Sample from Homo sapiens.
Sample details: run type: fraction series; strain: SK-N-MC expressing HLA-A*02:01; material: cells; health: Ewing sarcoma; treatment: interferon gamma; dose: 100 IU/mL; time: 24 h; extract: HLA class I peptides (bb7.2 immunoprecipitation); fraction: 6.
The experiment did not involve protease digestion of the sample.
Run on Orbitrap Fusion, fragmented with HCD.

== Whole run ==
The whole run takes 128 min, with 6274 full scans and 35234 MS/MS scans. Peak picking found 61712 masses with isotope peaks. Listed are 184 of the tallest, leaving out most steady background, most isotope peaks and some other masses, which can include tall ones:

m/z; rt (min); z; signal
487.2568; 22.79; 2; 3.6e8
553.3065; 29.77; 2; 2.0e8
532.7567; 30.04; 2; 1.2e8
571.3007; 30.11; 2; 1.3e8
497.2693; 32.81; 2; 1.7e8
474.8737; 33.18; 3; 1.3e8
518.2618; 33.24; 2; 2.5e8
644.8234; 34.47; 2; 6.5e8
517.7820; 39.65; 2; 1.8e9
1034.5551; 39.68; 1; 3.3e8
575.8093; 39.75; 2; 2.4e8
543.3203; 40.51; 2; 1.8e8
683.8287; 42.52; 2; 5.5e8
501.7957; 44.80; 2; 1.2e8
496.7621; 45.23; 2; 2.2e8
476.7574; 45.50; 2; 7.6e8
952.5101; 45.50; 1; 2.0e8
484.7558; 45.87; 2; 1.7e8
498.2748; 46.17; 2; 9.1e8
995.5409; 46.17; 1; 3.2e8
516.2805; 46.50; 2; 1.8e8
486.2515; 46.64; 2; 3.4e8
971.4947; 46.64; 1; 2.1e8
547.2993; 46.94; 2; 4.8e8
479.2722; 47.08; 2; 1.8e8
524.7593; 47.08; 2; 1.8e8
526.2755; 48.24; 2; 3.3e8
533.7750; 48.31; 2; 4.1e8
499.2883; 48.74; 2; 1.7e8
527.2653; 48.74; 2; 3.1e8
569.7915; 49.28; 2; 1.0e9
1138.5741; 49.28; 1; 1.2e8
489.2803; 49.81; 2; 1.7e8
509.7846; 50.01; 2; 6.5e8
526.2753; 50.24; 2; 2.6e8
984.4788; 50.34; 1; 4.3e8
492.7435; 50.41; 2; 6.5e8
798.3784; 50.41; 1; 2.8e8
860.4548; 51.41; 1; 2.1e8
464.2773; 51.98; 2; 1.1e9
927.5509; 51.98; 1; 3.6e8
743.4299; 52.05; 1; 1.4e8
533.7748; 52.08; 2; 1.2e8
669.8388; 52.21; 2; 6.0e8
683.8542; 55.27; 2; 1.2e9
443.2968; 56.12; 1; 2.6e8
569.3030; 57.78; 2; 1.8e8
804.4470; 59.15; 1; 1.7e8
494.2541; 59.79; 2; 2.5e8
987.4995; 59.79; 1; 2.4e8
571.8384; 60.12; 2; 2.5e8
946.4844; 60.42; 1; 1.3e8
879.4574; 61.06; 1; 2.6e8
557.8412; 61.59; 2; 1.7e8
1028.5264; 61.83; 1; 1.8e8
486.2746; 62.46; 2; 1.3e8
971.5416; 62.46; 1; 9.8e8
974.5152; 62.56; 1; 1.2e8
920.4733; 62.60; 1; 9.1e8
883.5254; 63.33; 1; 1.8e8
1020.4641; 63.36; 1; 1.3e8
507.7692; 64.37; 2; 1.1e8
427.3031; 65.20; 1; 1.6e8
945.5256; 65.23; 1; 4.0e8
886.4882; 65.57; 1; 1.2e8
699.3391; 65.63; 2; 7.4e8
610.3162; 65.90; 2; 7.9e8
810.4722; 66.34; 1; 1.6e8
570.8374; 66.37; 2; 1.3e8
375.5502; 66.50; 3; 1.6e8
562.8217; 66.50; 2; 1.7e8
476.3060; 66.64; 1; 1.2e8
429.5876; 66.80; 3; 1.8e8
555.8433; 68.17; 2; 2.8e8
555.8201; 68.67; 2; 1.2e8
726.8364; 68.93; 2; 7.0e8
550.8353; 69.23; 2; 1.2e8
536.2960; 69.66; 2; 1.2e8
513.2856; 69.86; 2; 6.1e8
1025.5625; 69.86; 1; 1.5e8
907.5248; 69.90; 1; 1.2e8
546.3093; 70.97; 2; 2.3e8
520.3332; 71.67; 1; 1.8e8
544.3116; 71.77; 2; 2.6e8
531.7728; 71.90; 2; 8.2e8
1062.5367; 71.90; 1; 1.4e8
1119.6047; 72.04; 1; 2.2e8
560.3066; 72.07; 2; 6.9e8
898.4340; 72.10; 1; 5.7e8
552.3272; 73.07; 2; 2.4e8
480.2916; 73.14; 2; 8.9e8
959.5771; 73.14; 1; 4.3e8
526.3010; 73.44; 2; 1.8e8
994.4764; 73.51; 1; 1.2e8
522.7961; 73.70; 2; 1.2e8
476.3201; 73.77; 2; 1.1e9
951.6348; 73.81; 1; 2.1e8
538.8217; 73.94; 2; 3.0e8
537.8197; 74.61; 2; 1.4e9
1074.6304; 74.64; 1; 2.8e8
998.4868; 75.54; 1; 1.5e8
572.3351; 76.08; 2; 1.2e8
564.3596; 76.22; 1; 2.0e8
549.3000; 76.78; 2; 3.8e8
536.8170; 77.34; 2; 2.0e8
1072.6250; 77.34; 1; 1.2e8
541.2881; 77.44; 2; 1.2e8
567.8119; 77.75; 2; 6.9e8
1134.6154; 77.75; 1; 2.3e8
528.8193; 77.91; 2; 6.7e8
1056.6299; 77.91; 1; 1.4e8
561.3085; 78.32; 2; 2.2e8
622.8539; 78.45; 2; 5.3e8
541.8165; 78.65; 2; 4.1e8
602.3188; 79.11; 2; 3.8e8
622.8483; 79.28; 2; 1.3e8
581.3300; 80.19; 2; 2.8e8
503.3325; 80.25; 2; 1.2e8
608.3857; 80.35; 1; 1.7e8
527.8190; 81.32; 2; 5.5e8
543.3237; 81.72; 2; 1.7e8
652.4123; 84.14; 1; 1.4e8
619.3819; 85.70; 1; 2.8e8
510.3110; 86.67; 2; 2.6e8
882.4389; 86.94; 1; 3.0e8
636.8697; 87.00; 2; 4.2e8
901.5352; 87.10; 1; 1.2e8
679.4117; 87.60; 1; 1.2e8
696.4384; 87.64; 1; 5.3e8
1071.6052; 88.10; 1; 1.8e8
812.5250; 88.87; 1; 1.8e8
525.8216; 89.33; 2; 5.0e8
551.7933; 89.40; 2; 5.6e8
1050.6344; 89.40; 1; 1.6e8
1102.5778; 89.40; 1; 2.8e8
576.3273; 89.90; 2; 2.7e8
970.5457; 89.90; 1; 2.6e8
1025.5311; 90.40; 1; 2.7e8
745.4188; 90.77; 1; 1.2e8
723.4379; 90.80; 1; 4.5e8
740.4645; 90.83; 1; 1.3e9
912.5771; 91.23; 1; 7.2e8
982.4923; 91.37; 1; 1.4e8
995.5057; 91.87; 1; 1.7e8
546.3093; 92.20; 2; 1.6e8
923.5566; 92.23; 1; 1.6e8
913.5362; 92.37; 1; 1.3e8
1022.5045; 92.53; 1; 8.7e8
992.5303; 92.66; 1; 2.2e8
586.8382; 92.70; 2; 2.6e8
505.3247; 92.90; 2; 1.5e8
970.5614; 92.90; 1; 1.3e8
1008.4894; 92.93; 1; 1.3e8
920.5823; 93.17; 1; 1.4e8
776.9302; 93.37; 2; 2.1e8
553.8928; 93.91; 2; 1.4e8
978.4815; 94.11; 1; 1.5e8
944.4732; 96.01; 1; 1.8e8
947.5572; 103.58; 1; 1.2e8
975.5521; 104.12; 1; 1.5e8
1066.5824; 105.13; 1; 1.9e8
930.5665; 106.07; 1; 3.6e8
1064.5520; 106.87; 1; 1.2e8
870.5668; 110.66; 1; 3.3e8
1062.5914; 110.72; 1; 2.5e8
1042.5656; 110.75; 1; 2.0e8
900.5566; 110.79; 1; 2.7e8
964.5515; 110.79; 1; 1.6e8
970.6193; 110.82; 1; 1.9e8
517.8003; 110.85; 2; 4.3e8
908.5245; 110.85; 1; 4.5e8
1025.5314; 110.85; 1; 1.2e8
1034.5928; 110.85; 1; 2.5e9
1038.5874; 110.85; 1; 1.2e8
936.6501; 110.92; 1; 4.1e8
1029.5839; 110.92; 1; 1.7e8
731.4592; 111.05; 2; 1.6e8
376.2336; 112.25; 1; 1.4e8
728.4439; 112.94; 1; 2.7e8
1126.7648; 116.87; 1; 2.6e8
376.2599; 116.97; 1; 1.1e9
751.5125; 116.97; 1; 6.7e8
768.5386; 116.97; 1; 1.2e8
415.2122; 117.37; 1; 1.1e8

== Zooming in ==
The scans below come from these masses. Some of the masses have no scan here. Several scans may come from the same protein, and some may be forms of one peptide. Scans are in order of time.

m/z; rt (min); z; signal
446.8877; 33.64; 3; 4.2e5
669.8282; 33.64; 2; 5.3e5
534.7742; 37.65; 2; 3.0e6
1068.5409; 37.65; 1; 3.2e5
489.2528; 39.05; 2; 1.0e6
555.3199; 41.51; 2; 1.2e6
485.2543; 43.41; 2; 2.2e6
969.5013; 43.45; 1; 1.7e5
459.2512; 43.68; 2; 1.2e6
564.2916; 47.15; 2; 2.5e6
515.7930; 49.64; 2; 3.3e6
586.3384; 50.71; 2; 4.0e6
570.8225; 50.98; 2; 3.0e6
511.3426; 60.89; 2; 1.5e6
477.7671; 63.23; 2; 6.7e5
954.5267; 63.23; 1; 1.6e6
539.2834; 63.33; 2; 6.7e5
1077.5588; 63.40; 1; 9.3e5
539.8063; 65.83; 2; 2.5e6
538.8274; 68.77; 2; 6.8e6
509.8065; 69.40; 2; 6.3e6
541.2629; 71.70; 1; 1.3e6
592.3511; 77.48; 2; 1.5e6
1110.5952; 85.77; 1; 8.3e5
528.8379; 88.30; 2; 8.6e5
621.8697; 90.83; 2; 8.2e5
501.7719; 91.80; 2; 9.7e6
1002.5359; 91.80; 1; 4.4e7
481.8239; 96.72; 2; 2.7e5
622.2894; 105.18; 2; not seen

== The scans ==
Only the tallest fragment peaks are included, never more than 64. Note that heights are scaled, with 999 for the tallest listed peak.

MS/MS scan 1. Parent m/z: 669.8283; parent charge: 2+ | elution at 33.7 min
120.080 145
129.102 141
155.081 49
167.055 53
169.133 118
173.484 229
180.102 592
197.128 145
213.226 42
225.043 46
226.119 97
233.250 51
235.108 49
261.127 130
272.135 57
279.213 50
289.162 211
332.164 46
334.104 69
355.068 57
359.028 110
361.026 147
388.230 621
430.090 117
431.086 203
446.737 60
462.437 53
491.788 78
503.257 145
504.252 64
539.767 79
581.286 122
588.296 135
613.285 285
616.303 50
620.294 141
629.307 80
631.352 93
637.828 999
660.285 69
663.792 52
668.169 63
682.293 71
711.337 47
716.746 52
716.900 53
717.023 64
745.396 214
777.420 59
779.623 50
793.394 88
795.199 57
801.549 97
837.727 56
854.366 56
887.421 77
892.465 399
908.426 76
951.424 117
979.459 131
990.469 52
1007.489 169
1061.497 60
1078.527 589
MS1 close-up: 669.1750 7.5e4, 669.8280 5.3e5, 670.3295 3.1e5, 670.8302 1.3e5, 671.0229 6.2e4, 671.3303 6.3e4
What it could be: {"LM(ox)ADFNKDNRV": "very strong"}
Source protein: Divergent protein kinase domain 1B (DIPK1B, Q5VUD6)
What each peak is:
* 120.080 = imm. F
* 197.128 = b2-64
* 261.127 = b2
* 332.164 = b3
* 334.104 = internal M(ox)AD
* 388.230 = y3
* 446.737 = y7(2+)
* 503.257 = y4
* 504.252 = y8(2+)
* 539.767 = y9(2+)
* 581.286 = y10-64(2+)
* 613.285 = y10(2+)
* 631.352 = y5
* 637.828 = p-64(2+)
* 745.396 = y6
* 887.421 = b8-64
* 892.465 = y7
* 951.424 = b8
* 990.469 = y8-17
* 1007.489 = y8
* 1061.497 = y9-17
* 1078.527 = y9

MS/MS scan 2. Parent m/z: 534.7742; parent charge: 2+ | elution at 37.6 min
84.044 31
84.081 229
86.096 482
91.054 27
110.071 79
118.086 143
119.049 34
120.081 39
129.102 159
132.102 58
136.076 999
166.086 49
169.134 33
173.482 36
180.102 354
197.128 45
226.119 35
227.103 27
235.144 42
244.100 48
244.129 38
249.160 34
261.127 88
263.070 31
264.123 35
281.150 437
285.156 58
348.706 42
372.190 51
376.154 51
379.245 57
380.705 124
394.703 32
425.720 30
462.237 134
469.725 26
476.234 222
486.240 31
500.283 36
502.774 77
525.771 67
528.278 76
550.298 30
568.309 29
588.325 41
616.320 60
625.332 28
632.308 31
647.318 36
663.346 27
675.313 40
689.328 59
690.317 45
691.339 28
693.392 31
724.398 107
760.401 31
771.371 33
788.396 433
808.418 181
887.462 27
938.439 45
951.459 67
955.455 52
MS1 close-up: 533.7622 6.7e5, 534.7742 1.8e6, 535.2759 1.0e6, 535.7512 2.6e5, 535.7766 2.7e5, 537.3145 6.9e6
What it could be: {"LM(ox)DKQGVYV": "very strong"}
Source protein: Vacuolar protein sorting-associated protein 37A (VPS37A, Q8NEZ2)
What each peak is:
* 84.044 = imm. Q-17
* 84.081 = imm. K-17
* 86.096 = imm. L/I
* 118.086 = y1
* 136.076 = imm. Y
* 197.128 = b2-64
* 244.129 = internal DK
* 261.127 = b2
* 263.070 = internal M(ox)D
* 281.150 = y2
* 285.156 = internal QGV
* 372.190 = internal DKQ
* 376.154 = b3
* 394.703 = b7(2+)
* 476.234 = b8(2+)
* 486.240 = b4-18
* 502.774 = p-64(2+)
* 525.771 = p-18(2+)
* 568.309 = b5-64
* 625.332 = b6-64
* 632.308 = b5
* 689.328 = b6
* 693.392 = y6
* 724.398 = b7-64
* 760.401 = a7
* 771.371 = b7-17
* 788.396 = b7
* 808.418 = y7
* 887.462 = b8-64
* 951.459 = b8
* 955.455 = y8

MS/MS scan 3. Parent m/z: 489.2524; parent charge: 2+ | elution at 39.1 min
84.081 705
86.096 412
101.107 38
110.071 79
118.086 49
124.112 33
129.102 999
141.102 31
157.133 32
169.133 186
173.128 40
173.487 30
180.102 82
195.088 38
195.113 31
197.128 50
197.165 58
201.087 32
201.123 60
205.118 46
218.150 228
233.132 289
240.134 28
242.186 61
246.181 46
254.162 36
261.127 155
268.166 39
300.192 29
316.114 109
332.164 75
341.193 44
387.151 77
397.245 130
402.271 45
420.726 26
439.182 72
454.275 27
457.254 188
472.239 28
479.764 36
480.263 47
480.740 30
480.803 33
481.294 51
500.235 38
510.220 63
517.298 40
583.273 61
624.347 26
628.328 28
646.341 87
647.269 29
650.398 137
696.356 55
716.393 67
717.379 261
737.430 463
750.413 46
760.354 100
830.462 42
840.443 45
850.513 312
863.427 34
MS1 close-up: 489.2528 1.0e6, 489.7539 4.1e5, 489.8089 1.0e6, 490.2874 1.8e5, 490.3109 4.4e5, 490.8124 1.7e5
What it could be: {"M(ox)LAEDAIKA": "very strong"}
Source protein: Iron-sulfur cluster assembly enzyme ISCU (ISCU, Q9H1K1)
What each peak is:
* 84.081 = imm. K-17
* 86.096 = imm. L/I
* 101.107 = imm. K
* 197.128 = b2-64
* 201.123 = y2-17
* 218.150 = y2
* 233.132 = a2
* 261.127 = b2
* 268.166 = b3-64
* 316.114 = internal AED
* 332.164 = b3
* 387.151 = internal AEDA
* 402.271 = y4
* 457.254 = p-64(2+)
* 480.740 = p-17(2+)
* 517.298 = y5
* 583.273 = b6-64
* 628.328 = y6-18
* 646.341 = y6
* 647.269 = b6
* 696.356 = b7-64
* 717.379 = y7
* 760.354 = b7
* 830.462 = y8

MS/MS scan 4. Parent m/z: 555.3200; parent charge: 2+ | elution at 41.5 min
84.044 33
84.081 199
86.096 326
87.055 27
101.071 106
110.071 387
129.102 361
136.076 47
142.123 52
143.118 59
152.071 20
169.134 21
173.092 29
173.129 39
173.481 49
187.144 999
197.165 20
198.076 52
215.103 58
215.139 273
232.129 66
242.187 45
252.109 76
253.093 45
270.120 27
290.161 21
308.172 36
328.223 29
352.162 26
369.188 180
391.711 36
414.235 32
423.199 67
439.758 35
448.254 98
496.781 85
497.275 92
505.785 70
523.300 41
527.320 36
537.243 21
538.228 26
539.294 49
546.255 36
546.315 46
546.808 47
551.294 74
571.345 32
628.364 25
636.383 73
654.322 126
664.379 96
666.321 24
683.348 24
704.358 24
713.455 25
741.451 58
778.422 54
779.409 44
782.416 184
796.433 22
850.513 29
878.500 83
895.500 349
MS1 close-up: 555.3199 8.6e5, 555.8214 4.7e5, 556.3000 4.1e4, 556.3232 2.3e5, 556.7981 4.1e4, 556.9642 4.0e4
What it could be: {"TILKDGIHNV": "very strong"}
Source protein: Prolow-density lipoprotein receptor-related protein 1 (LRP1, Q07954)
What each peak is:
* 84.081 = imm. K-17
* 86.096 = imm. L/I
* 87.055 = imm. N
* 110.071 = imm. H
* 187.144 = a2
* 215.103 = y2-17
* 215.139 = b2
* 232.129 = y2
* 242.187 = internal LK
* 252.109 = internal HN
* 308.172 = internal GIH
* 328.223 = b3
* 352.162 = y3-17
* 369.188 = y3
* 391.711 = y7(2+)
* 414.235 = internal LKDG
* 423.199 = internal DGIH
* 439.758 = b8(2+)
* 448.254 = y8(2+)
* 496.781 = b9(2+)
* 539.294 = y5
* 546.315 = p-18(2+)
* 546.808 = p-17(2+)
* 571.345 = b5
* 628.364 = b6
* 654.322 = y6
* 713.455 = a7
* 741.451 = b7
* 782.416 = y7
* 895.500 = y8

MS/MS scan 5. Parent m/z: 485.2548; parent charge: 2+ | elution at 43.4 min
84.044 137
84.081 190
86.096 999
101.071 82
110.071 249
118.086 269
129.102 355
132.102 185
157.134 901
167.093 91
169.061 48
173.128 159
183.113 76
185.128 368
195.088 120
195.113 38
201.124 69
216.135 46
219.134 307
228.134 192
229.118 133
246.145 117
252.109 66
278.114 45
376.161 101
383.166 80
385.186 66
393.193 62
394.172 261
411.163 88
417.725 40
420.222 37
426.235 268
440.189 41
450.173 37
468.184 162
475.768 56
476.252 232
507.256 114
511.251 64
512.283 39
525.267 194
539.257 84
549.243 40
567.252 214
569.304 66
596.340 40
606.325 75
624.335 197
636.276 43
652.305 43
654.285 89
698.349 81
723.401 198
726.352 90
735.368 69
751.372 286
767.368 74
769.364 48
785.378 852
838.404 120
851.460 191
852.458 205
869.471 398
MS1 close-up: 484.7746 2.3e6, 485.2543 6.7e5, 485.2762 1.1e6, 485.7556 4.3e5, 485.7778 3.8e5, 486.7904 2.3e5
What it could be: {"ALSEGHGVSL": "very strong"}
Source protein: Nuclear receptor coactivator 2 (NCOA2, Q15596)
What each peak is:
* 84.044 = imm. E-18
* 86.096 = imm. L/I
* 110.071 = imm. H
* 132.102 = y1
* 157.134 = a2
* 167.093 = internal GH-28
* 185.128 = b2
* 195.088 = internal GH
* 201.124 = y2-18
* 219.134 = y2
* 252.109 = internal GHG
* 393.193 = y8(2+)
* 411.163 = internal SEGH
* 476.252 = p-18(2+)
* 512.283 = y5
* 569.304 = y6
* 652.305 = b7
* 698.349 = y7
* 751.372 = b8
* 767.368 = y8-18
* 785.378 = y8
* 838.404 = b9

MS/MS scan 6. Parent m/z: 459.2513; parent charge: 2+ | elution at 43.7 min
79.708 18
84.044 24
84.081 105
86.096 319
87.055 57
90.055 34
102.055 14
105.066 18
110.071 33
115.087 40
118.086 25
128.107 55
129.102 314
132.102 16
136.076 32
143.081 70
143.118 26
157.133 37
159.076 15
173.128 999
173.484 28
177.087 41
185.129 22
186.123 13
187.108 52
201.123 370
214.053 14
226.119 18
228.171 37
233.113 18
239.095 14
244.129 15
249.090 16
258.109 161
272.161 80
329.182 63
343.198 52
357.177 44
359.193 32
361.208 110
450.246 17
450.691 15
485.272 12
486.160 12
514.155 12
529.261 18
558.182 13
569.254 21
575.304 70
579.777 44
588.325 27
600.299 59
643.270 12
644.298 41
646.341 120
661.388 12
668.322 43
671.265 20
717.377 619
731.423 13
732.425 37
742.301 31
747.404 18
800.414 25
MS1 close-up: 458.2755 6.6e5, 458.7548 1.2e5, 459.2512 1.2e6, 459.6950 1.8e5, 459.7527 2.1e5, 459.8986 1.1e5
What it could be: {"SIAADVKDV": "very strong"}
Source protein: YLP motif-containing protein 1 (YLPM1, P49750)
What each peak is:
* 84.081 = imm. K-17
* 86.096 = imm. L/I
* 115.087 = internal AA-28
* 118.086 = y1
* 143.081 = internal AA
* 157.133 = internal IA-28
* 173.128 = a2
* 185.129 = internal IA
* 201.123 = b2
* 228.171 = internal VK
* 233.113 = y2
* 244.129 = internal KD
* 258.109 = internal AAD
* 272.161 = b3
* 343.198 = b4
* 357.177 = internal AADV
* 359.193 = y7(2+)
* 361.208 = y3
* 450.246 = p-18(2+)
* 575.304 = y5
* 646.341 = y6
* 717.377 = y7
* 800.414 = b8

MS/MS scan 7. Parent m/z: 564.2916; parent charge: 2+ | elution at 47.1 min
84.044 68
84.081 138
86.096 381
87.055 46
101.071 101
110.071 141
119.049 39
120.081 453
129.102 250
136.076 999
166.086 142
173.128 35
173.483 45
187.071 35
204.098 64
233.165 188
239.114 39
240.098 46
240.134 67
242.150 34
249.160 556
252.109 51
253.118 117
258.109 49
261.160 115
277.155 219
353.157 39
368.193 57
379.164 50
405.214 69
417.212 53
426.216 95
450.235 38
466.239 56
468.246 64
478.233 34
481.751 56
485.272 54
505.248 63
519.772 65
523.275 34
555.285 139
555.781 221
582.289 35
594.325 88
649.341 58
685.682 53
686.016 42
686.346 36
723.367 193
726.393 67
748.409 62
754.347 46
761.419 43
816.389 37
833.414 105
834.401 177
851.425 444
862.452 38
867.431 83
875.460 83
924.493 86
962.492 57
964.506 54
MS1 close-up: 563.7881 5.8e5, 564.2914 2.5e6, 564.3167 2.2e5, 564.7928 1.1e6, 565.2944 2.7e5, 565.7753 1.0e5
What it could be: {"YLQEKVNSF": "very strong"}
Source protein: YLP motif-containing protein 1 (YLPM1, P49750)
What each peak is:
* 84.044 = imm. E-18
* 84.081 = imm. K-17
* 86.096 = imm. L/I
* 87.055 = imm. N
* 101.071 = imm. Q
* 120.081 = imm. F
* 136.076 = imm. Y
* 166.086 = y1
* 240.098 = internal QE-18
* 242.150 = internal LQ
* 249.160 = a2
* 253.118 = y2
* 258.109 = internal QE
* 277.155 = b2
* 405.214 = b3
* 417.212 = y7-18(2+)
* 426.216 = y7(2+)
* 481.751 = b8(2+)
* 485.272 = internal QEKV
* 555.285 = p-18(2+)
* 555.781 = p-17(2+)
* 594.325 = y5
* 723.367 = y6
* 761.419 = b6
* 833.414 = y7-18
* 834.401 = y7-17
* 851.425 = y7
* 875.460 = b7
* 962.492 = b8
* 964.506 = y8
Apparently also in the isolation window: FLITHNPTNA, charge 2, m/z 564.30; its peaks: y2 204.098, b2 261.160, b6 726.393, y7 754.347, y8 867.431, b8 924.493

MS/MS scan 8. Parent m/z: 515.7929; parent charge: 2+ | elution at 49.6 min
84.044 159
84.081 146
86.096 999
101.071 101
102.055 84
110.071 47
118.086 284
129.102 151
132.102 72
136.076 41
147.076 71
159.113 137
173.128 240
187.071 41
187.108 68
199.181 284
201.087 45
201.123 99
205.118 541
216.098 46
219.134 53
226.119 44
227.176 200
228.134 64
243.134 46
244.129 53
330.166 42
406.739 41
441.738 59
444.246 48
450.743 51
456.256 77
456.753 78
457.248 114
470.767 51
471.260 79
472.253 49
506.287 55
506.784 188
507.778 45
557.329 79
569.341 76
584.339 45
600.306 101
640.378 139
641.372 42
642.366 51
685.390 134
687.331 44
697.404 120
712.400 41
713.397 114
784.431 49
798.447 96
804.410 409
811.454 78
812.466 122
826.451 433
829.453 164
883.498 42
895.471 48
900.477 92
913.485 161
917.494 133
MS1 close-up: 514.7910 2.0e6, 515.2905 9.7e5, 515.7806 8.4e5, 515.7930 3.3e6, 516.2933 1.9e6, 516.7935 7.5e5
What it could be: {"ILDKNLESV": "weak", "LLDEKVQSV": "weak"}
Source protein: Activating transcription factor 7-interacting protein 2 (ATF7IP2, Q5U623), if the peptide is right
What each peak is, assuming the first:
* 84.044 = imm. E-18
* 84.081 = imm. K-17
* 86.096 = imm. L/I
* 102.055 = imm. E
* 118.086 = y1
* 187.108 = y2-18
* 199.181 = a2
* 205.118 = y2
* 227.176 = b2
* 228.134 = internal NL
* 243.134 = internal LE
* 244.129 = internal DK
* 330.166 = internal LES
* 457.248 = b8(2+)
* 506.784 = p-18(2+)
* 584.339 = b5
* 804.410 = y7
* 917.494 = y8
Apparently also in the isolation window: KISDIQSQL, charge 2, m/z 516.29; its peaks: y1 132.102, b4 444.246, b5 557.329, b6 685.390, b8 900.477

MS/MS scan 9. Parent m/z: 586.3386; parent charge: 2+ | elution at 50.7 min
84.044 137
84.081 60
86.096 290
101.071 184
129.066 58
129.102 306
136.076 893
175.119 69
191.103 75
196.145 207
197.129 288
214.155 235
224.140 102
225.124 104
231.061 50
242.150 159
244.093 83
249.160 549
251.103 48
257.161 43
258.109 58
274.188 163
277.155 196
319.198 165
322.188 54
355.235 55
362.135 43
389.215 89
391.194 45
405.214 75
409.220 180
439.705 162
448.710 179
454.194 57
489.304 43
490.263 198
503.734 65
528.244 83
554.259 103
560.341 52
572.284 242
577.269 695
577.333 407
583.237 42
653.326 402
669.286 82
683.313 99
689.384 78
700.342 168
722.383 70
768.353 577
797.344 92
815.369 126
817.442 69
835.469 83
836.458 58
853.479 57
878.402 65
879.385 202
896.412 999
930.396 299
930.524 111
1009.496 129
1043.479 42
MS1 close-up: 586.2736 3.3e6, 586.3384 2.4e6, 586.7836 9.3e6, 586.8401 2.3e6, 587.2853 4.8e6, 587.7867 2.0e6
What it could be: {"QLLQEAGIKTA": "very strong"}
Source protein: Bifunctional phosphoribosylaminoimidazole carboxylase/phosphoribosylaminoimidazole succinocarboxamide synthetase (PAICS, P22234)
What each peak is:
* 84.044 = imm. E-18
* 84.081 = imm. K-17
* 86.096 = imm. L/I
* 101.071 = a1
* 191.103 = y2
* 214.155 = a2
* 224.140 = b2-18
* 225.124 = b2-17
* 242.150 = b2
* 258.109 = internal EAG
* 319.198 = y3
* 355.235 = b3
* 409.220 = y8(2+)
* 489.304 = y5
* 560.341 = y6
* 577.333 = p-18(2+)
* 689.384 = y7
* 722.383 = b7-18
* 817.442 = y8
* 835.469 = b8-18
* 836.458 = b8-17
* 853.479 = b8
* 930.524 = y9
Apparently also in the isolation window: QLDDQYSRF, charge 2, m/z 586.27; its peaks: y2 322.188, y4 572.284, y5 700.342, y6 815.369, y7 930.396, y8 1043.479

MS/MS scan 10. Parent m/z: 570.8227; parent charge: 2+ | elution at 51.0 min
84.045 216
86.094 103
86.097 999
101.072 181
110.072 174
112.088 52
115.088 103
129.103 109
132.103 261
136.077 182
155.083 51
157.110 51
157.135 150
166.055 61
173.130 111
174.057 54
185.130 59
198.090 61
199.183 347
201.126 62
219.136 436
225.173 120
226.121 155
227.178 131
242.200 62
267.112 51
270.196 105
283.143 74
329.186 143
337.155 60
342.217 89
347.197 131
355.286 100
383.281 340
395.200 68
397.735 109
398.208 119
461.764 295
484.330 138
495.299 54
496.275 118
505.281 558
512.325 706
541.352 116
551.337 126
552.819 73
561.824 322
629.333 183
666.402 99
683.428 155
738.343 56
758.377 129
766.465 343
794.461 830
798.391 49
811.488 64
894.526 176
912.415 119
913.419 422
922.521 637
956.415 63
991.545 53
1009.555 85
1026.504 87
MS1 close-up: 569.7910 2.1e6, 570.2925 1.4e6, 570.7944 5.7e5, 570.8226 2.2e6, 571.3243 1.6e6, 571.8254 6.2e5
What it could be: {"RILEGPQQSL": "very strong"}
Source protein: DNA-directed RNA polymerase I subunit RPA34 (POLR1G, O15446)
What each peak is:
* 84.045 = imm. E-18
* 86.097 = imm. L/I
* 101.072 = imm. Q
* 112.088 = imm. R-17
* 132.103 = y1
* 155.083 = internal GP
* 199.183 = internal IL-28
* 201.126 = y2-18
* 219.136 = y2
* 226.121 = internal PQ
* 227.178 = internal IL
* 242.200 = a2
* 270.196 = b2
* 283.143 = internal GPQ
* 329.186 = y3-18
* 347.197 = y3
* 355.286 = a3
* 383.281 = b3
* 397.735 = b7(2+)
* 461.764 = b8(2+)
* 484.330 = a4
* 495.299 = b4-17
* 496.275 = b9-18(2+)
* 505.281 = b9(2+)
* 512.325 = b4
* 551.337 = b5-18
* 561.824 = p-18(2+)
* 629.333 = y6
* 666.402 = b6
* 758.377 = y7
* 766.465 = a7
* 794.461 = b7
* 894.526 = a8
* 922.521 = b8
* 991.545 = b9-18
* 1009.555 = b9

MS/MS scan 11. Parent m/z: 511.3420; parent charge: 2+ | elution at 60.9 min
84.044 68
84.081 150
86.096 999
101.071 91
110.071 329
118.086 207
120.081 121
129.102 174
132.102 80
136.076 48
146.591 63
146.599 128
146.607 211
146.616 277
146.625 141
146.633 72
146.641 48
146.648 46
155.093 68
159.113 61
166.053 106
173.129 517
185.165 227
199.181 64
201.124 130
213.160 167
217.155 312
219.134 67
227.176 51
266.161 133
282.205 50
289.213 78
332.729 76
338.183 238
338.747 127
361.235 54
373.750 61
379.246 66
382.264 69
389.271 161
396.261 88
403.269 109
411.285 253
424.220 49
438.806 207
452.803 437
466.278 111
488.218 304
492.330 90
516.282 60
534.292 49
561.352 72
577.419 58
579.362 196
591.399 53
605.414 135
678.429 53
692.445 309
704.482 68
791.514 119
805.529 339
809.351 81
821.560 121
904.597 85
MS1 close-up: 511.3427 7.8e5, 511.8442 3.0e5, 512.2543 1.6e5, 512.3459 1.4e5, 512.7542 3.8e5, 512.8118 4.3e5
What it could be: {"TVHKLLIVV": "very strong"}
Source protein: 26S proteasome non-ATPase regulatory subunit 3 (PSMD3, O43242)
What each peak is:
* 84.081 = imm. K-17
* 86.096 = imm. L/I
* 110.071 = imm. H
* 118.086 = y1
* 173.129 = a2
* 185.165 = internal IV-28
* 199.181 = internal LL-28
* 201.124 = b2
* 213.160 = internal IV
* 217.155 = y2
* 227.176 = internal LL
* 266.161 = internal HK
* 338.183 = b3
* 379.246 = internal HKL
* 403.269 = b7(2+)
* 411.285 = y7(2+)
* 452.803 = b8(2+)
* 466.278 = b4
* 492.330 = internal HKLL
* 561.352 = b5-18
* 579.362 = b5
* 692.445 = b6
* 805.529 = b7
* 821.560 = y7
* 904.597 = b8

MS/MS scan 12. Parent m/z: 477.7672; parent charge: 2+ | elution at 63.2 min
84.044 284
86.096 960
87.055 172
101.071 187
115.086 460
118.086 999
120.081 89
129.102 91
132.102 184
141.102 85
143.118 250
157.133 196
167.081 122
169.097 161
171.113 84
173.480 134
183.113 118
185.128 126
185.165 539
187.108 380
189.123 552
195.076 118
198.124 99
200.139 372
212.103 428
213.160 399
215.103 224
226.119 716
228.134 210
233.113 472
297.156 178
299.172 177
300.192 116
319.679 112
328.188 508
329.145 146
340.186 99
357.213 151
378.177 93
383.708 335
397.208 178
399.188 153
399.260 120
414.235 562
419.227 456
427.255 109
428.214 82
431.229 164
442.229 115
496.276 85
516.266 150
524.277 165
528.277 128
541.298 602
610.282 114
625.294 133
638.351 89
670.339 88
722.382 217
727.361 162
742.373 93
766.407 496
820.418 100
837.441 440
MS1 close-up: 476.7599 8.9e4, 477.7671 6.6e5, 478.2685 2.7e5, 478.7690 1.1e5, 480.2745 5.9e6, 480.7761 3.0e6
What it could be: {"VLDVNPQAV": "very strong"}
Source protein: MAGUK p55 subfamily member 2 (MPP2, Q14168)
What each peak is:
* 84.044 = imm. Q-17
* 86.096 = imm. L/I
* 87.055 = imm. N
* 101.071 = imm. Q
* 118.086 = y1
* 171.113 = y2-18
* 185.165 = a2
* 187.108 = internal DV-28
* 189.123 = y2
* 198.124 = internal PQ-28
* 212.103 = internal NP
* 213.160 = b2
* 215.103 = internal DV
* 226.119 = internal PQ
* 297.156 = internal PQA
* 299.172 = y3-18
* 300.192 = a3
* 328.188 = b3
* 329.145 = internal DVN
* 397.208 = y4-17
* 399.260 = a4
* 414.235 = y4
* 427.255 = b4
* 442.229 = internal LDVN
* 524.277 = b5-17
* 528.277 = y5
* 541.298 = b5
* 638.351 = b6
* 742.373 = y7
* 766.407 = b7
* 820.418 = b8-17
* 837.441 = b8

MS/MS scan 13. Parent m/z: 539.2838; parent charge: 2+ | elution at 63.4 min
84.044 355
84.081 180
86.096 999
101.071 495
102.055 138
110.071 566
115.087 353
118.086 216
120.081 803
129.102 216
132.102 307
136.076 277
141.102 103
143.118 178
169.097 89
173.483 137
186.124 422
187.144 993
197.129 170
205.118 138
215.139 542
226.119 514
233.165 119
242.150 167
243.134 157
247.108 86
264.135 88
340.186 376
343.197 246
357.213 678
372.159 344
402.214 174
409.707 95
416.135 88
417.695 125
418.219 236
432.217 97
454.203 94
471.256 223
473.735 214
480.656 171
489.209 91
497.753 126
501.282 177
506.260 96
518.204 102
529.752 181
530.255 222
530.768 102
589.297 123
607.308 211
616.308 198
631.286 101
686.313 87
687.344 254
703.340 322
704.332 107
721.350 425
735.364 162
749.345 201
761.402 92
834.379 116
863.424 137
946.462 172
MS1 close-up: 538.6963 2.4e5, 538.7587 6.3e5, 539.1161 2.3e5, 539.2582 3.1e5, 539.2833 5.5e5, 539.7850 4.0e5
What it could be: {"TLQYTNPQL": "very strong"}
Source protein: pre-mRNA 3' end processing protein WDR33 (WDR33, Q9C0J8)
What each peak is:
* 84.044 = imm. Q-17
* 86.096 = imm. L/I
* 101.071 = imm. Q
* 132.102 = y1
* 136.076 = imm. Y
* 187.144 = a2
* 197.129 = b2-18
* 215.139 = b2
* 226.119 = internal PQ
* 242.150 = y2-18
* 243.134 = y2-17
* 340.186 = y3-17
* 343.197 = b3
* 357.213 = y3
* 471.256 = y4
* 506.260 = b4
* 530.768 = p-17(2+)
* 589.297 = b5-18
* 607.308 = b5
* 703.340 = b6-18
* 721.350 = b6
* 735.364 = y6
* 863.424 = y7
* 946.462 = b8

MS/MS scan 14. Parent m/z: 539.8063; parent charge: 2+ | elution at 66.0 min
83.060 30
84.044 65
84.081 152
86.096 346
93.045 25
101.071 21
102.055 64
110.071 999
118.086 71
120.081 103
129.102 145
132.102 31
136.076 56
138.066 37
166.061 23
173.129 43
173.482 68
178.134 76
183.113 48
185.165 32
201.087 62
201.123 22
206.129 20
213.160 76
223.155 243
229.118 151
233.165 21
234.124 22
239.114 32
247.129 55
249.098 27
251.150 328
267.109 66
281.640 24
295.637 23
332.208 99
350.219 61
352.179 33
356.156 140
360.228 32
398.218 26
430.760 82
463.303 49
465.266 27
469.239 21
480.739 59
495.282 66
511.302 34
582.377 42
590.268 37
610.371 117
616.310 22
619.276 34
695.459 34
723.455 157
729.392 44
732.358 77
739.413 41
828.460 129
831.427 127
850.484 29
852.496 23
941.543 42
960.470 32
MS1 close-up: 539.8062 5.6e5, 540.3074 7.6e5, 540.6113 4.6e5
What it could be: {"HLVLFLHEA": "very strong"}
Source protein: UDP-galactose translocator (SLC35A2, P78381)
What each peak is:
* 84.044 = imm. E-18
* 86.096 = imm. L/I
* 102.055 = imm. E
* 110.071 = imm. H
* 120.081 = imm. F
* 185.165 = internal LV-28
* 201.087 = y2-18
* 213.160 = internal LV
* 223.155 = a2
* 239.114 = internal HE-28
* 249.098 = internal HE-18
* 251.150 = b2
* 267.109 = internal HE
* 332.208 = b3-18
* 350.219 = b3
* 356.156 = y3
* 360.228 = internal VLF
* 398.218 = internal FLH
* 430.760 = b7(2+)
* 463.303 = b4
* 469.239 = y4
* 495.282 = b8(2+)
* 511.302 = internal LFLH
* 582.377 = a5
* 610.371 = b5
* 616.310 = y5
* 695.459 = a6
* 723.455 = b6
* 729.392 = y6
* 828.460 = y7
* 941.543 = y8

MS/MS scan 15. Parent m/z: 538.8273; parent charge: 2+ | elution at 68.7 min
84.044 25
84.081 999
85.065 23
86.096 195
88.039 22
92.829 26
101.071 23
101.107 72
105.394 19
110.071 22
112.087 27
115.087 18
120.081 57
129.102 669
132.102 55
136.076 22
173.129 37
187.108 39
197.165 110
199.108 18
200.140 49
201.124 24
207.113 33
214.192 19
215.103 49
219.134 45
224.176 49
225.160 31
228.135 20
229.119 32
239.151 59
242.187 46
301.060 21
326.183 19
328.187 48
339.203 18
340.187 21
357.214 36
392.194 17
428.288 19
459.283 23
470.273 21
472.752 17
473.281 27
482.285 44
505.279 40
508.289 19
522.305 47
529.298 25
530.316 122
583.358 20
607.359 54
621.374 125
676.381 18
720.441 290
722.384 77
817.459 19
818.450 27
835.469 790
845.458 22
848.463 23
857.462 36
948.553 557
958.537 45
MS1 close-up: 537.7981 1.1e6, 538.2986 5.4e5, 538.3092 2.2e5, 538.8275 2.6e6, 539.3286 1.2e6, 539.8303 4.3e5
What it could be: {"KLDVVRSFL": "very strong"}
Source protein: 26S proteasome non-ATPase regulatory subunit 3 (PSMD3, O43242)
What each peak is:
* 84.081 = imm. K-17
* 86.096 = imm. L/I
* 88.039 = imm. D
* 101.107 = a1
* 112.087 = imm. R-17
* 120.081 = imm. F
* 132.102 = y1
* 187.108 = internal DV-28
* 201.124 = internal LD-28
* 214.192 = a2
* 215.103 = internal DV
* 224.176 = b2-18
* 225.160 = b2-17
* 229.119 = internal LD
* 242.187 = b2
* 328.187 = internal LDV
* 339.203 = b3-18
* 340.187 = b3-17
* 357.214 = b3
* 470.273 = internal DVVR
* 473.281 = b8(2+)
* 505.279 = y4-17
* 522.305 = y4
* 530.316 = p-17(2+)
* 621.374 = y5
* 720.441 = y6
* 817.459 = y7-18
* 818.450 = y7-17
* 835.469 = y7
* 948.553 = y8

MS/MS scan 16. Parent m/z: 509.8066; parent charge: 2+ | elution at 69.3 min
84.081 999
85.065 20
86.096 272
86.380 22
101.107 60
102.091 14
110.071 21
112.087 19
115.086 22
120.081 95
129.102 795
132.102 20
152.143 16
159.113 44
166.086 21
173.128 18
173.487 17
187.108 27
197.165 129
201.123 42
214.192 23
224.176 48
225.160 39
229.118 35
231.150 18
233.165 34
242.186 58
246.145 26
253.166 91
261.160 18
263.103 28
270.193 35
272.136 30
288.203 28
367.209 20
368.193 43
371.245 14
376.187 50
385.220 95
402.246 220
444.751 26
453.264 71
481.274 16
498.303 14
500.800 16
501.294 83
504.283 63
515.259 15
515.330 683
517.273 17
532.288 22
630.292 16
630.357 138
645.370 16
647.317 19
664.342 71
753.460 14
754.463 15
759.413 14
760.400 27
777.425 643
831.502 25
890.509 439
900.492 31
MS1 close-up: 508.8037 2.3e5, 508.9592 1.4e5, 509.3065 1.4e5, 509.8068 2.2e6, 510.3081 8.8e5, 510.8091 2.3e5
What it could be: {"KLFDIRNL": "very strong"}
Source protein: pre-mRNA 3' end processing protein WDR33 (WDR33, Q9C0J8)
What each peak is:
* 84.081 = imm. K-17
* 86.096 = imm. L/I
* 101.107 = a1
* 112.087 = imm. R-17
* 120.081 = imm. F
* 132.102 = y1
* 214.192 = a2
* 224.176 = b2-18
* 225.160 = b2-17
* 229.118 = y2-17
* 233.165 = internal LF-28
* 242.186 = b2
* 246.145 = y2
* 261.160 = internal LF
* 263.103 = internal FD
* 270.193 = internal IR
* 371.245 = b3-18
* 376.187 = internal LFD
* 385.220 = y3-17
* 402.246 = y3
* 498.303 = y4-17
* 500.800 = p-18(2+)
* 501.294 = p-17(2+)
* 504.283 = b4
* 515.330 = y4
* 532.288 = internal FDIR
* 630.357 = y5
* 759.413 = y6-18
* 760.400 = y6-17
* 777.425 = y6
* 890.509 = y7

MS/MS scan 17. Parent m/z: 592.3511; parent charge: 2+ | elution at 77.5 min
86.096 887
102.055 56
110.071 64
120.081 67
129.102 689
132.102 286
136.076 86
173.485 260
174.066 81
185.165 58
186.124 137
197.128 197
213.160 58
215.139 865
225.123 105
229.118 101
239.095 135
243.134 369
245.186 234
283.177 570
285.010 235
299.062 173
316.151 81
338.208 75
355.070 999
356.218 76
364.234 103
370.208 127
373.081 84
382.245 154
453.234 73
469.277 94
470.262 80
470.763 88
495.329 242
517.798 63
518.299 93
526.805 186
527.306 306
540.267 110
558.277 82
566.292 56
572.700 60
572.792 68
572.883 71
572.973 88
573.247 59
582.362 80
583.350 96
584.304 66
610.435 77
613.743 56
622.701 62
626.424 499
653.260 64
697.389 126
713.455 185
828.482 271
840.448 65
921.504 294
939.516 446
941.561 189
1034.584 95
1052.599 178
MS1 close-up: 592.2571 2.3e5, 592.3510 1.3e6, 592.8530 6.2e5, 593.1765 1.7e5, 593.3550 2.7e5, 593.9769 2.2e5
What it could be: {"ELLDSPGKVLL": "very strong"}
Source protein: Bifunctional phosphoribosylaminoimidazole carboxylase/phosphoribosylaminoimidazole succinocarboxamide synthetase (PAICS, P22234)
What each peak is:
* 86.096 = imm. L/I
* 102.055 = a1
* 132.102 = y1
* 185.165 = internal VL-28
* 186.124 = internal GK
* 213.160 = internal VL
* 215.139 = a2
* 225.123 = b2-18
* 229.118 = internal LD
* 243.134 = b2
* 245.186 = y2
* 283.177 = internal PGK
* 316.151 = internal LDS
* 338.208 = b3-18
* 356.218 = b3
* 370.208 = internal SPGK
* 382.245 = internal PGKV
* 453.234 = b4-18
* 470.262 = b9(2+)
* 470.763 = b9(2+) 13C
* 495.329 = internal PGKVL
* 517.798 = b10-18(2+)
* 526.805 = b10(2+)
* 540.267 = b5-18
* 558.277 = b5
* 583.350 = p-18(2+)
* 626.424 = y6
* 713.455 = y7
* 828.482 = y8
* 840.448 = b8
* 921.504 = b9-18
* 939.516 = b9
* 941.561 = y9
* 1034.584 = b10-18
* 1052.599 = b10

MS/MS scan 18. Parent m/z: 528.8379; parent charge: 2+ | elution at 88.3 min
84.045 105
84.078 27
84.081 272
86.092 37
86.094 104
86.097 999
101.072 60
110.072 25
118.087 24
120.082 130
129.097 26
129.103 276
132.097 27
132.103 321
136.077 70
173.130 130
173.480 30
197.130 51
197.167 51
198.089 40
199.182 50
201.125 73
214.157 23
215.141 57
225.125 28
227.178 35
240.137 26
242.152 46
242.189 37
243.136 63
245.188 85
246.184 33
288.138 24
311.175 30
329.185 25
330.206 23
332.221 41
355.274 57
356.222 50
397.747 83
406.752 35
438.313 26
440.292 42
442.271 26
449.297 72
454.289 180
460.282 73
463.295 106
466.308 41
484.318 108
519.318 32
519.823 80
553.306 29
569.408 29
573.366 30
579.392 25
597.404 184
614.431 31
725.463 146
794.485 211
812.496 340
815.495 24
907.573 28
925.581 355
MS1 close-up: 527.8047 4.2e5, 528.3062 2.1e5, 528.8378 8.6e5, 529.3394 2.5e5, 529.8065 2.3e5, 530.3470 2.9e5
What it could be: {"KLLEIQSLL": "very strong"}
Source protein: MORF4 family associated protein 1 like 2 (MRFAP1L2, B2RBV5)
What each peak is:
* 84.045 = imm. E-18
* 84.081 = imm. K-17
* 86.097 = imm. L/I
* 101.072 = imm. Q
* 132.103 = y1
* 173.130 = internal SL-28
* 201.125 = internal SL
* 214.157 = internal IQ-28
* 215.141 = internal LE-28
* 225.125 = internal LE-18
* 227.178 = y2-18
* 242.152 = internal IQ
* 242.189 = b2
* 243.136 = internal LE
* 245.188 = y2
* 311.175 = internal IQS-18
* 329.185 = internal IQS
* 332.221 = y3
* 355.274 = b3
* 356.222 = internal LLE
* 397.747 = b7-18(2+)
* 406.752 = b7(2+)
* 442.271 = y4-18
* 454.289 = b8-18(2+)
* 460.282 = y4
* 463.295 = b8(2+)
* 466.308 = b4-18
* 484.318 = b4
* 569.408 = a5
* 573.366 = y5
* 579.392 = b5-18
* 597.404 = b5
* 725.463 = b6
* 794.485 = b7-18
* 812.496 = b7
* 815.495 = y7
* 907.573 = b8-18
* 925.581 = b8

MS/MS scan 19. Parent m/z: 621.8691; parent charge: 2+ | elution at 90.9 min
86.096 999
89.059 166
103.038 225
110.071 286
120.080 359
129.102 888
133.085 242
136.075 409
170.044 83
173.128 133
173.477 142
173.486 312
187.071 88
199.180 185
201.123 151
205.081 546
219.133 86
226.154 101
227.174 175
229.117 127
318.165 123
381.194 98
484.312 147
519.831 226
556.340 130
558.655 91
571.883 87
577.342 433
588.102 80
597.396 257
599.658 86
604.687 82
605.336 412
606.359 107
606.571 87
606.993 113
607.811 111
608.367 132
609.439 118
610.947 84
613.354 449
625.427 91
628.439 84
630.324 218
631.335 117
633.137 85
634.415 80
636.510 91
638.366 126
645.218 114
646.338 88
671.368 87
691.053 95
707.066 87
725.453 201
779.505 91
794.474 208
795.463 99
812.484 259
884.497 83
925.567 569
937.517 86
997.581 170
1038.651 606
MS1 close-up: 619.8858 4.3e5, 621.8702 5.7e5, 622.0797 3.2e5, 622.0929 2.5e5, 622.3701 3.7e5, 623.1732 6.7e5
Compared with scan 18, the neutral mass is about 186.06 Da heavier. Shared peaks include that scan's b4, b5, b6, b7 and b8. Moved by the same mass: scan 18's y1 to 318.165 (y3 here), y4 to 646.338 (y6 here).
What it could be: {"KLLEIQSLLDA": "very strong"}
Source protein: MORF4 family associated protein 1 like 2 (MRFAP1L2, B2RBV5)
What each peak is:
* 86.096 = imm. L/I
* 173.128 = internal SL-28
* 187.071 = y2-18
* 199.180 = internal LL-28
* 201.123 = internal SL
* 205.081 = y2
* 227.174 = internal LL
* 229.117 = internal LD
* 318.165 = y3
* 484.312 = b4
* 519.831 = b9(2+)
* 577.342 = b10(2+)
* 597.396 = b5
* 613.354 = p-17(2+)
* 646.338 = y6
* 725.453 = b6
* 794.474 = b7-18
* 795.463 = b7-17
* 812.484 = b7
* 925.567 = b8
* 1038.651 = b9

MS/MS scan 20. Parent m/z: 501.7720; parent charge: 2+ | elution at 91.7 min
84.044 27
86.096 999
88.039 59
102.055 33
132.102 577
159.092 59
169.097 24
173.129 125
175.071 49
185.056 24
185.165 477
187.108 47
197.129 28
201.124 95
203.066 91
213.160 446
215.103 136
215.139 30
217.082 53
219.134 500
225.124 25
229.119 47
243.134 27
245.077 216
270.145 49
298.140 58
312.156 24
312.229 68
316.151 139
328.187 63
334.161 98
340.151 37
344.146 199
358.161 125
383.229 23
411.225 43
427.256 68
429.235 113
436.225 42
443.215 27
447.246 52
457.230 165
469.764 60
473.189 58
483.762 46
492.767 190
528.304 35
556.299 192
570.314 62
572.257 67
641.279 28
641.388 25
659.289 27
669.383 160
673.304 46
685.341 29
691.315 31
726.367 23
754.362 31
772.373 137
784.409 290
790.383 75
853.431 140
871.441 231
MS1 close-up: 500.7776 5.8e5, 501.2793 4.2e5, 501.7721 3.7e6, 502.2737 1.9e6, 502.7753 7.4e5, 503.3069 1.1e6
What it could be: {"VLVDELDSL": "very strong"}
Source protein: Splicing factor 3B subunit 3 (SF3B3, Q15393)
What each peak is:
* 84.044 = imm. E-18
* 86.096 = imm. L/I
* 88.039 = imm. D
* 102.055 = imm. E
* 132.102 = y1
* 175.071 = internal DS-28
* 185.056 = internal DS-18
* 185.165 = a2
* 187.108 = internal VD-28
* 201.124 = y2-18
* 203.066 = internal DS
* 213.160 = b2
* 215.103 = internal VD
* 215.139 = internal EL-28
* 217.082 = internal DE-28
* 219.134 = y2
* 225.124 = internal EL-18
* 229.119 = internal LD
* 243.134 = internal EL
* 245.077 = internal DE
* 312.229 = b3
* 316.151 = y3-18
* 328.187 = internal LVD
* 334.161 = y3
* 340.151 = internal DEL-18
* 344.146 = internal VDE
* 358.161 = internal DEL
* 427.256 = b4
* 429.235 = y4-18
* 447.246 = y4
* 457.230 = internal LVDE
* 473.189 = internal DELD
* 492.767 = p-18(2+)
* 528.304 = a5
* 556.299 = b5
* 641.388 = a6
* 669.383 = b6
* 673.304 = y6-18
* 691.315 = y6
* 772.373 = y7-18
* 784.409 = b7
* 790.383 = y7
* 853.431 = b8-18
* 871.441 = b8

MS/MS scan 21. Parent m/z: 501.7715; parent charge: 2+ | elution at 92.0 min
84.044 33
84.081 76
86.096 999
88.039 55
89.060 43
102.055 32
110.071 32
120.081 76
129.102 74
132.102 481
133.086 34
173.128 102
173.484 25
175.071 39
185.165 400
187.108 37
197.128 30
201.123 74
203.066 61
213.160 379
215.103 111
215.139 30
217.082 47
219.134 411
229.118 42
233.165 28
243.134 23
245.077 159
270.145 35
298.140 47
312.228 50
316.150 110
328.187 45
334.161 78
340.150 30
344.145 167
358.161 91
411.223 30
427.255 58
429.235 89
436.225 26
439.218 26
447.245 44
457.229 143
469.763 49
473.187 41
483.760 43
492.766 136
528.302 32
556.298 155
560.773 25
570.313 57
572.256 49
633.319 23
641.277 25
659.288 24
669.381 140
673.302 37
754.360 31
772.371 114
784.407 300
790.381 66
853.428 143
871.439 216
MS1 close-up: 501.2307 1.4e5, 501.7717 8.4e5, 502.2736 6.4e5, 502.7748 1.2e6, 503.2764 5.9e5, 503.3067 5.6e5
Same precursor as scan 20 and at about the same time. Recurring here: that scan's b6, b7, b8, y1, y2, y3, y4 and y7.
What it could be: {"VLVDELDSL": "strong"}
Source protein: Splicing factor 3B subunit 3 (SF3B3, Q15393)
What each peak is:
* 84.044 = imm. E-18
* 86.096 = imm. L/I
* 88.039 = imm. D
* 102.055 = imm. E
* 132.102 = y1
* 175.071 = internal DS-28
* 185.165 = a2
* 187.108 = internal VD-28
* 201.123 = y2-18
* 203.066 = internal DS
* 213.160 = b2
* 215.103 = internal VD
* 215.139 = internal EL-28
* 217.082 = internal DE-28
* 219.134 = y2
* 229.118 = internal LD
* 243.134 = internal EL
* 245.077 = internal DE
* 312.228 = b3
* 316.150 = y3-18
* 328.187 = internal LVD
* 334.161 = y3
* 340.150 = internal DEL-18
* 344.145 = internal VDE
* 358.161 = internal DEL
* 427.255 = b4
* 429.235 = y4-18
* 447.245 = y4
* 457.229 = internal LVDE
* 473.187 = internal DELD
* 492.766 = p-18(2+)
* 528.302 = a5
* 556.298 = b5
* 669.381 = b6
* 673.302 = y6-18
* 772.371 = y7-18
* 784.407 = b7
* 790.381 = y7
* 853.428 = b8-18
* 871.439 = b8

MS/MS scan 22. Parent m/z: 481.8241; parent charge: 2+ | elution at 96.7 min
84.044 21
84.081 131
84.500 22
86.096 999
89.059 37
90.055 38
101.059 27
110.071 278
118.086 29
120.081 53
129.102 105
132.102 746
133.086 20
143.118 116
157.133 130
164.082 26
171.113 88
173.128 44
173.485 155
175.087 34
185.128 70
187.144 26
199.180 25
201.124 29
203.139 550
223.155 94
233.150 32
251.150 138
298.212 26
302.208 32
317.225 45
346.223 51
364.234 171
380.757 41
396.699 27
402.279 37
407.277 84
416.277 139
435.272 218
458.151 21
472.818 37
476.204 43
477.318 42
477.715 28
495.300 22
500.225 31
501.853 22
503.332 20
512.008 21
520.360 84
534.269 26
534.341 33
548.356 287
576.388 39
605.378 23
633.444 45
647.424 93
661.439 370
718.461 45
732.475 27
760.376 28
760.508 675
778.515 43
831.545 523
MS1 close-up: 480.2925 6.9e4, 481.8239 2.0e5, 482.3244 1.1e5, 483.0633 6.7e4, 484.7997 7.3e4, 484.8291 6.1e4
What it could be: {"AILHLLVAL": "strong"}
Source protein: Alpha-parvin (PARVA, Q9NVD7)
What each peak is:
* 86.096 = imm. L/I
* 110.071 = imm. H
* 132.102 = y1
* 143.118 = internal VA-28
* 157.133 = a2
* 171.113 = internal VA
* 185.128 = b2
* 203.139 = y2
* 223.155 = internal LH-28
* 251.150 = internal LH
* 298.212 = b3
* 302.208 = y3
* 364.234 = internal ILH
* 380.757 = b7(2+)
* 407.277 = a4
* 416.277 = b8(2+)
* 435.272 = b4
* 472.818 = p-18(2+)
* 477.318 = internal ILHL
* 520.360 = a5
* 548.356 = b5
* 633.444 = a6
* 661.439 = b6
* 760.508 = b7
* 778.515 = y7
* 831.545 = b8

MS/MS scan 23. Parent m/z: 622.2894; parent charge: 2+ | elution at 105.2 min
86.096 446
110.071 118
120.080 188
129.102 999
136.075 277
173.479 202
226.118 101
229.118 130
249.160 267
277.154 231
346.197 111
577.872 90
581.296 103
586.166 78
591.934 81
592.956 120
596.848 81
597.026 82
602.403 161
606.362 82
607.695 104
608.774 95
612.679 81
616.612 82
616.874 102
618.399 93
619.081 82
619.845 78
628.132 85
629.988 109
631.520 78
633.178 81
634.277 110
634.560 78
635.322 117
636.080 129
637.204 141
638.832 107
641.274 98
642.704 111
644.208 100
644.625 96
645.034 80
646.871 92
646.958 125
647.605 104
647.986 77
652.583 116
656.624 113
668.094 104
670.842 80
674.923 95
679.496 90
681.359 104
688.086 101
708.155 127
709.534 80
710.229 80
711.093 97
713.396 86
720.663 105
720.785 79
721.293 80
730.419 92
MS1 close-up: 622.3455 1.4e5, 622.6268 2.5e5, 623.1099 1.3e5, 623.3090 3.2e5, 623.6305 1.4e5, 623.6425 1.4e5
What it could be: no confident match

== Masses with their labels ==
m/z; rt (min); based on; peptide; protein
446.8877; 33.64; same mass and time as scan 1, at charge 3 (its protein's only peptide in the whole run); LM(ox)ADFNKDNRV; DIPK1B (rests on one peptide)
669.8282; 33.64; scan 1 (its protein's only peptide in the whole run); LM(ox)ADFNKDNRV; DIPK1B (rests on one peptide)
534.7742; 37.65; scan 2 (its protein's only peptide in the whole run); LM(ox)DKQGVYV; VPS37A (rests on one peptide)
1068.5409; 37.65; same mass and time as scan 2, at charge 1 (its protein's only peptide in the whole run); LM(ox)DKQGVYV; VPS37A (rests on one peptide)
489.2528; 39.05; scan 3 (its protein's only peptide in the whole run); M(ox)LAEDAIKA; ISCU (rests on one peptide)
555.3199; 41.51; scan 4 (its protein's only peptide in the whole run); TILKDGIHNV; LRP1 (rests on one peptide)
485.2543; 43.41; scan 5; ALSEGHGVSL; NCOA2
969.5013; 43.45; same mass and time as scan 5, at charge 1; ALSEGHGVSL; NCOA2
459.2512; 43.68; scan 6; SIAADVKDV; YLPM1
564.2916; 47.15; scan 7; YLQEKVNSF; YLPM1
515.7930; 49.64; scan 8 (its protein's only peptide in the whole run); ILDKNLESV (uncertain); ATF7IP2, if the peptide is right (rests on one peptide)
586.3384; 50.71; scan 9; QLLQEAGIKTA; PAICS
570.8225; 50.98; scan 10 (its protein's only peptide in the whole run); RILEGPQQSL; POLR1G (rests on one peptide)
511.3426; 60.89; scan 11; TVHKLLIVV; PSMD3
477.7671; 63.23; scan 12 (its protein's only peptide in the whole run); VLDVNPQAV; MPP2 (rests on one peptide)
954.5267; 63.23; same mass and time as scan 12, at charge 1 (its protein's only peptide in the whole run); VLDVNPQAV; MPP2 (rests on one peptide)
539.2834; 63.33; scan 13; TLQYTNPQL; WDR33
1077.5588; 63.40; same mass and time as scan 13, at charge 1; TLQYTNPQL; WDR33
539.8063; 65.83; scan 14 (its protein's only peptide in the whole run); HLVLFLHEA; SLC35A2 (rests on one peptide)
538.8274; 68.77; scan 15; KLDVVRSFL; PSMD3
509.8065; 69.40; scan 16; KLFDIRNL; WDR33
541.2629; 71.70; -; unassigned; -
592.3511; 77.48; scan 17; ELLDSPGKVLL; PAICS
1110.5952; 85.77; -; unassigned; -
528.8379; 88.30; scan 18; KLLEIQSLL; MRFAP1L2
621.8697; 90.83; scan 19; KLLEIQSLLDA; MRFAP1L2
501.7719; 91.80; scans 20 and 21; VLVDELDSL; SF3B3
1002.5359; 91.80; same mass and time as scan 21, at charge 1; VLVDELDSL; SF3B3
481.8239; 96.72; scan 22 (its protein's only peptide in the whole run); AILHLLVAL; PARVA (rests on one peptide)
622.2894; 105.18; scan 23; unassigned; -

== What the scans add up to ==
- Scans 6 and 7: 2 peptides of YLP motif-containing protein 1 (YLPM1, P49750). These scans cover residues 495-503 and 885-893 of its 2146 residues.
- Scans 9 and 17: 2 peptides of Bifunctional phosphoribosylaminoimidazole carboxylase/phosphoribosylaminoimidazole succinocarboxamide synthetase (PAICS, P22234). These scans cover residues 23-33 and 66-76 of its 425 residues.
- Scans 11 and 15: 2 peptides of 26S proteasome non-ATPase regulatory subunit 3 (PSMD3, O43242). These scans cover residues 223-231 and 327-335 of its 534 residues.
- Scans 13 and 16: 2 peptides of pre-mRNA 3' end processing protein WDR33 (WDR33, Q9C0J8). These scans cover residues 313-320 and 547-555 of its 1336 residues.
- Scans 18 and 19: 2 peptides of MORF4 family associated protein 1 like 2 (MRFAP1L2, B2RBV5). These scans cover residues 48-58 of its 119 residues.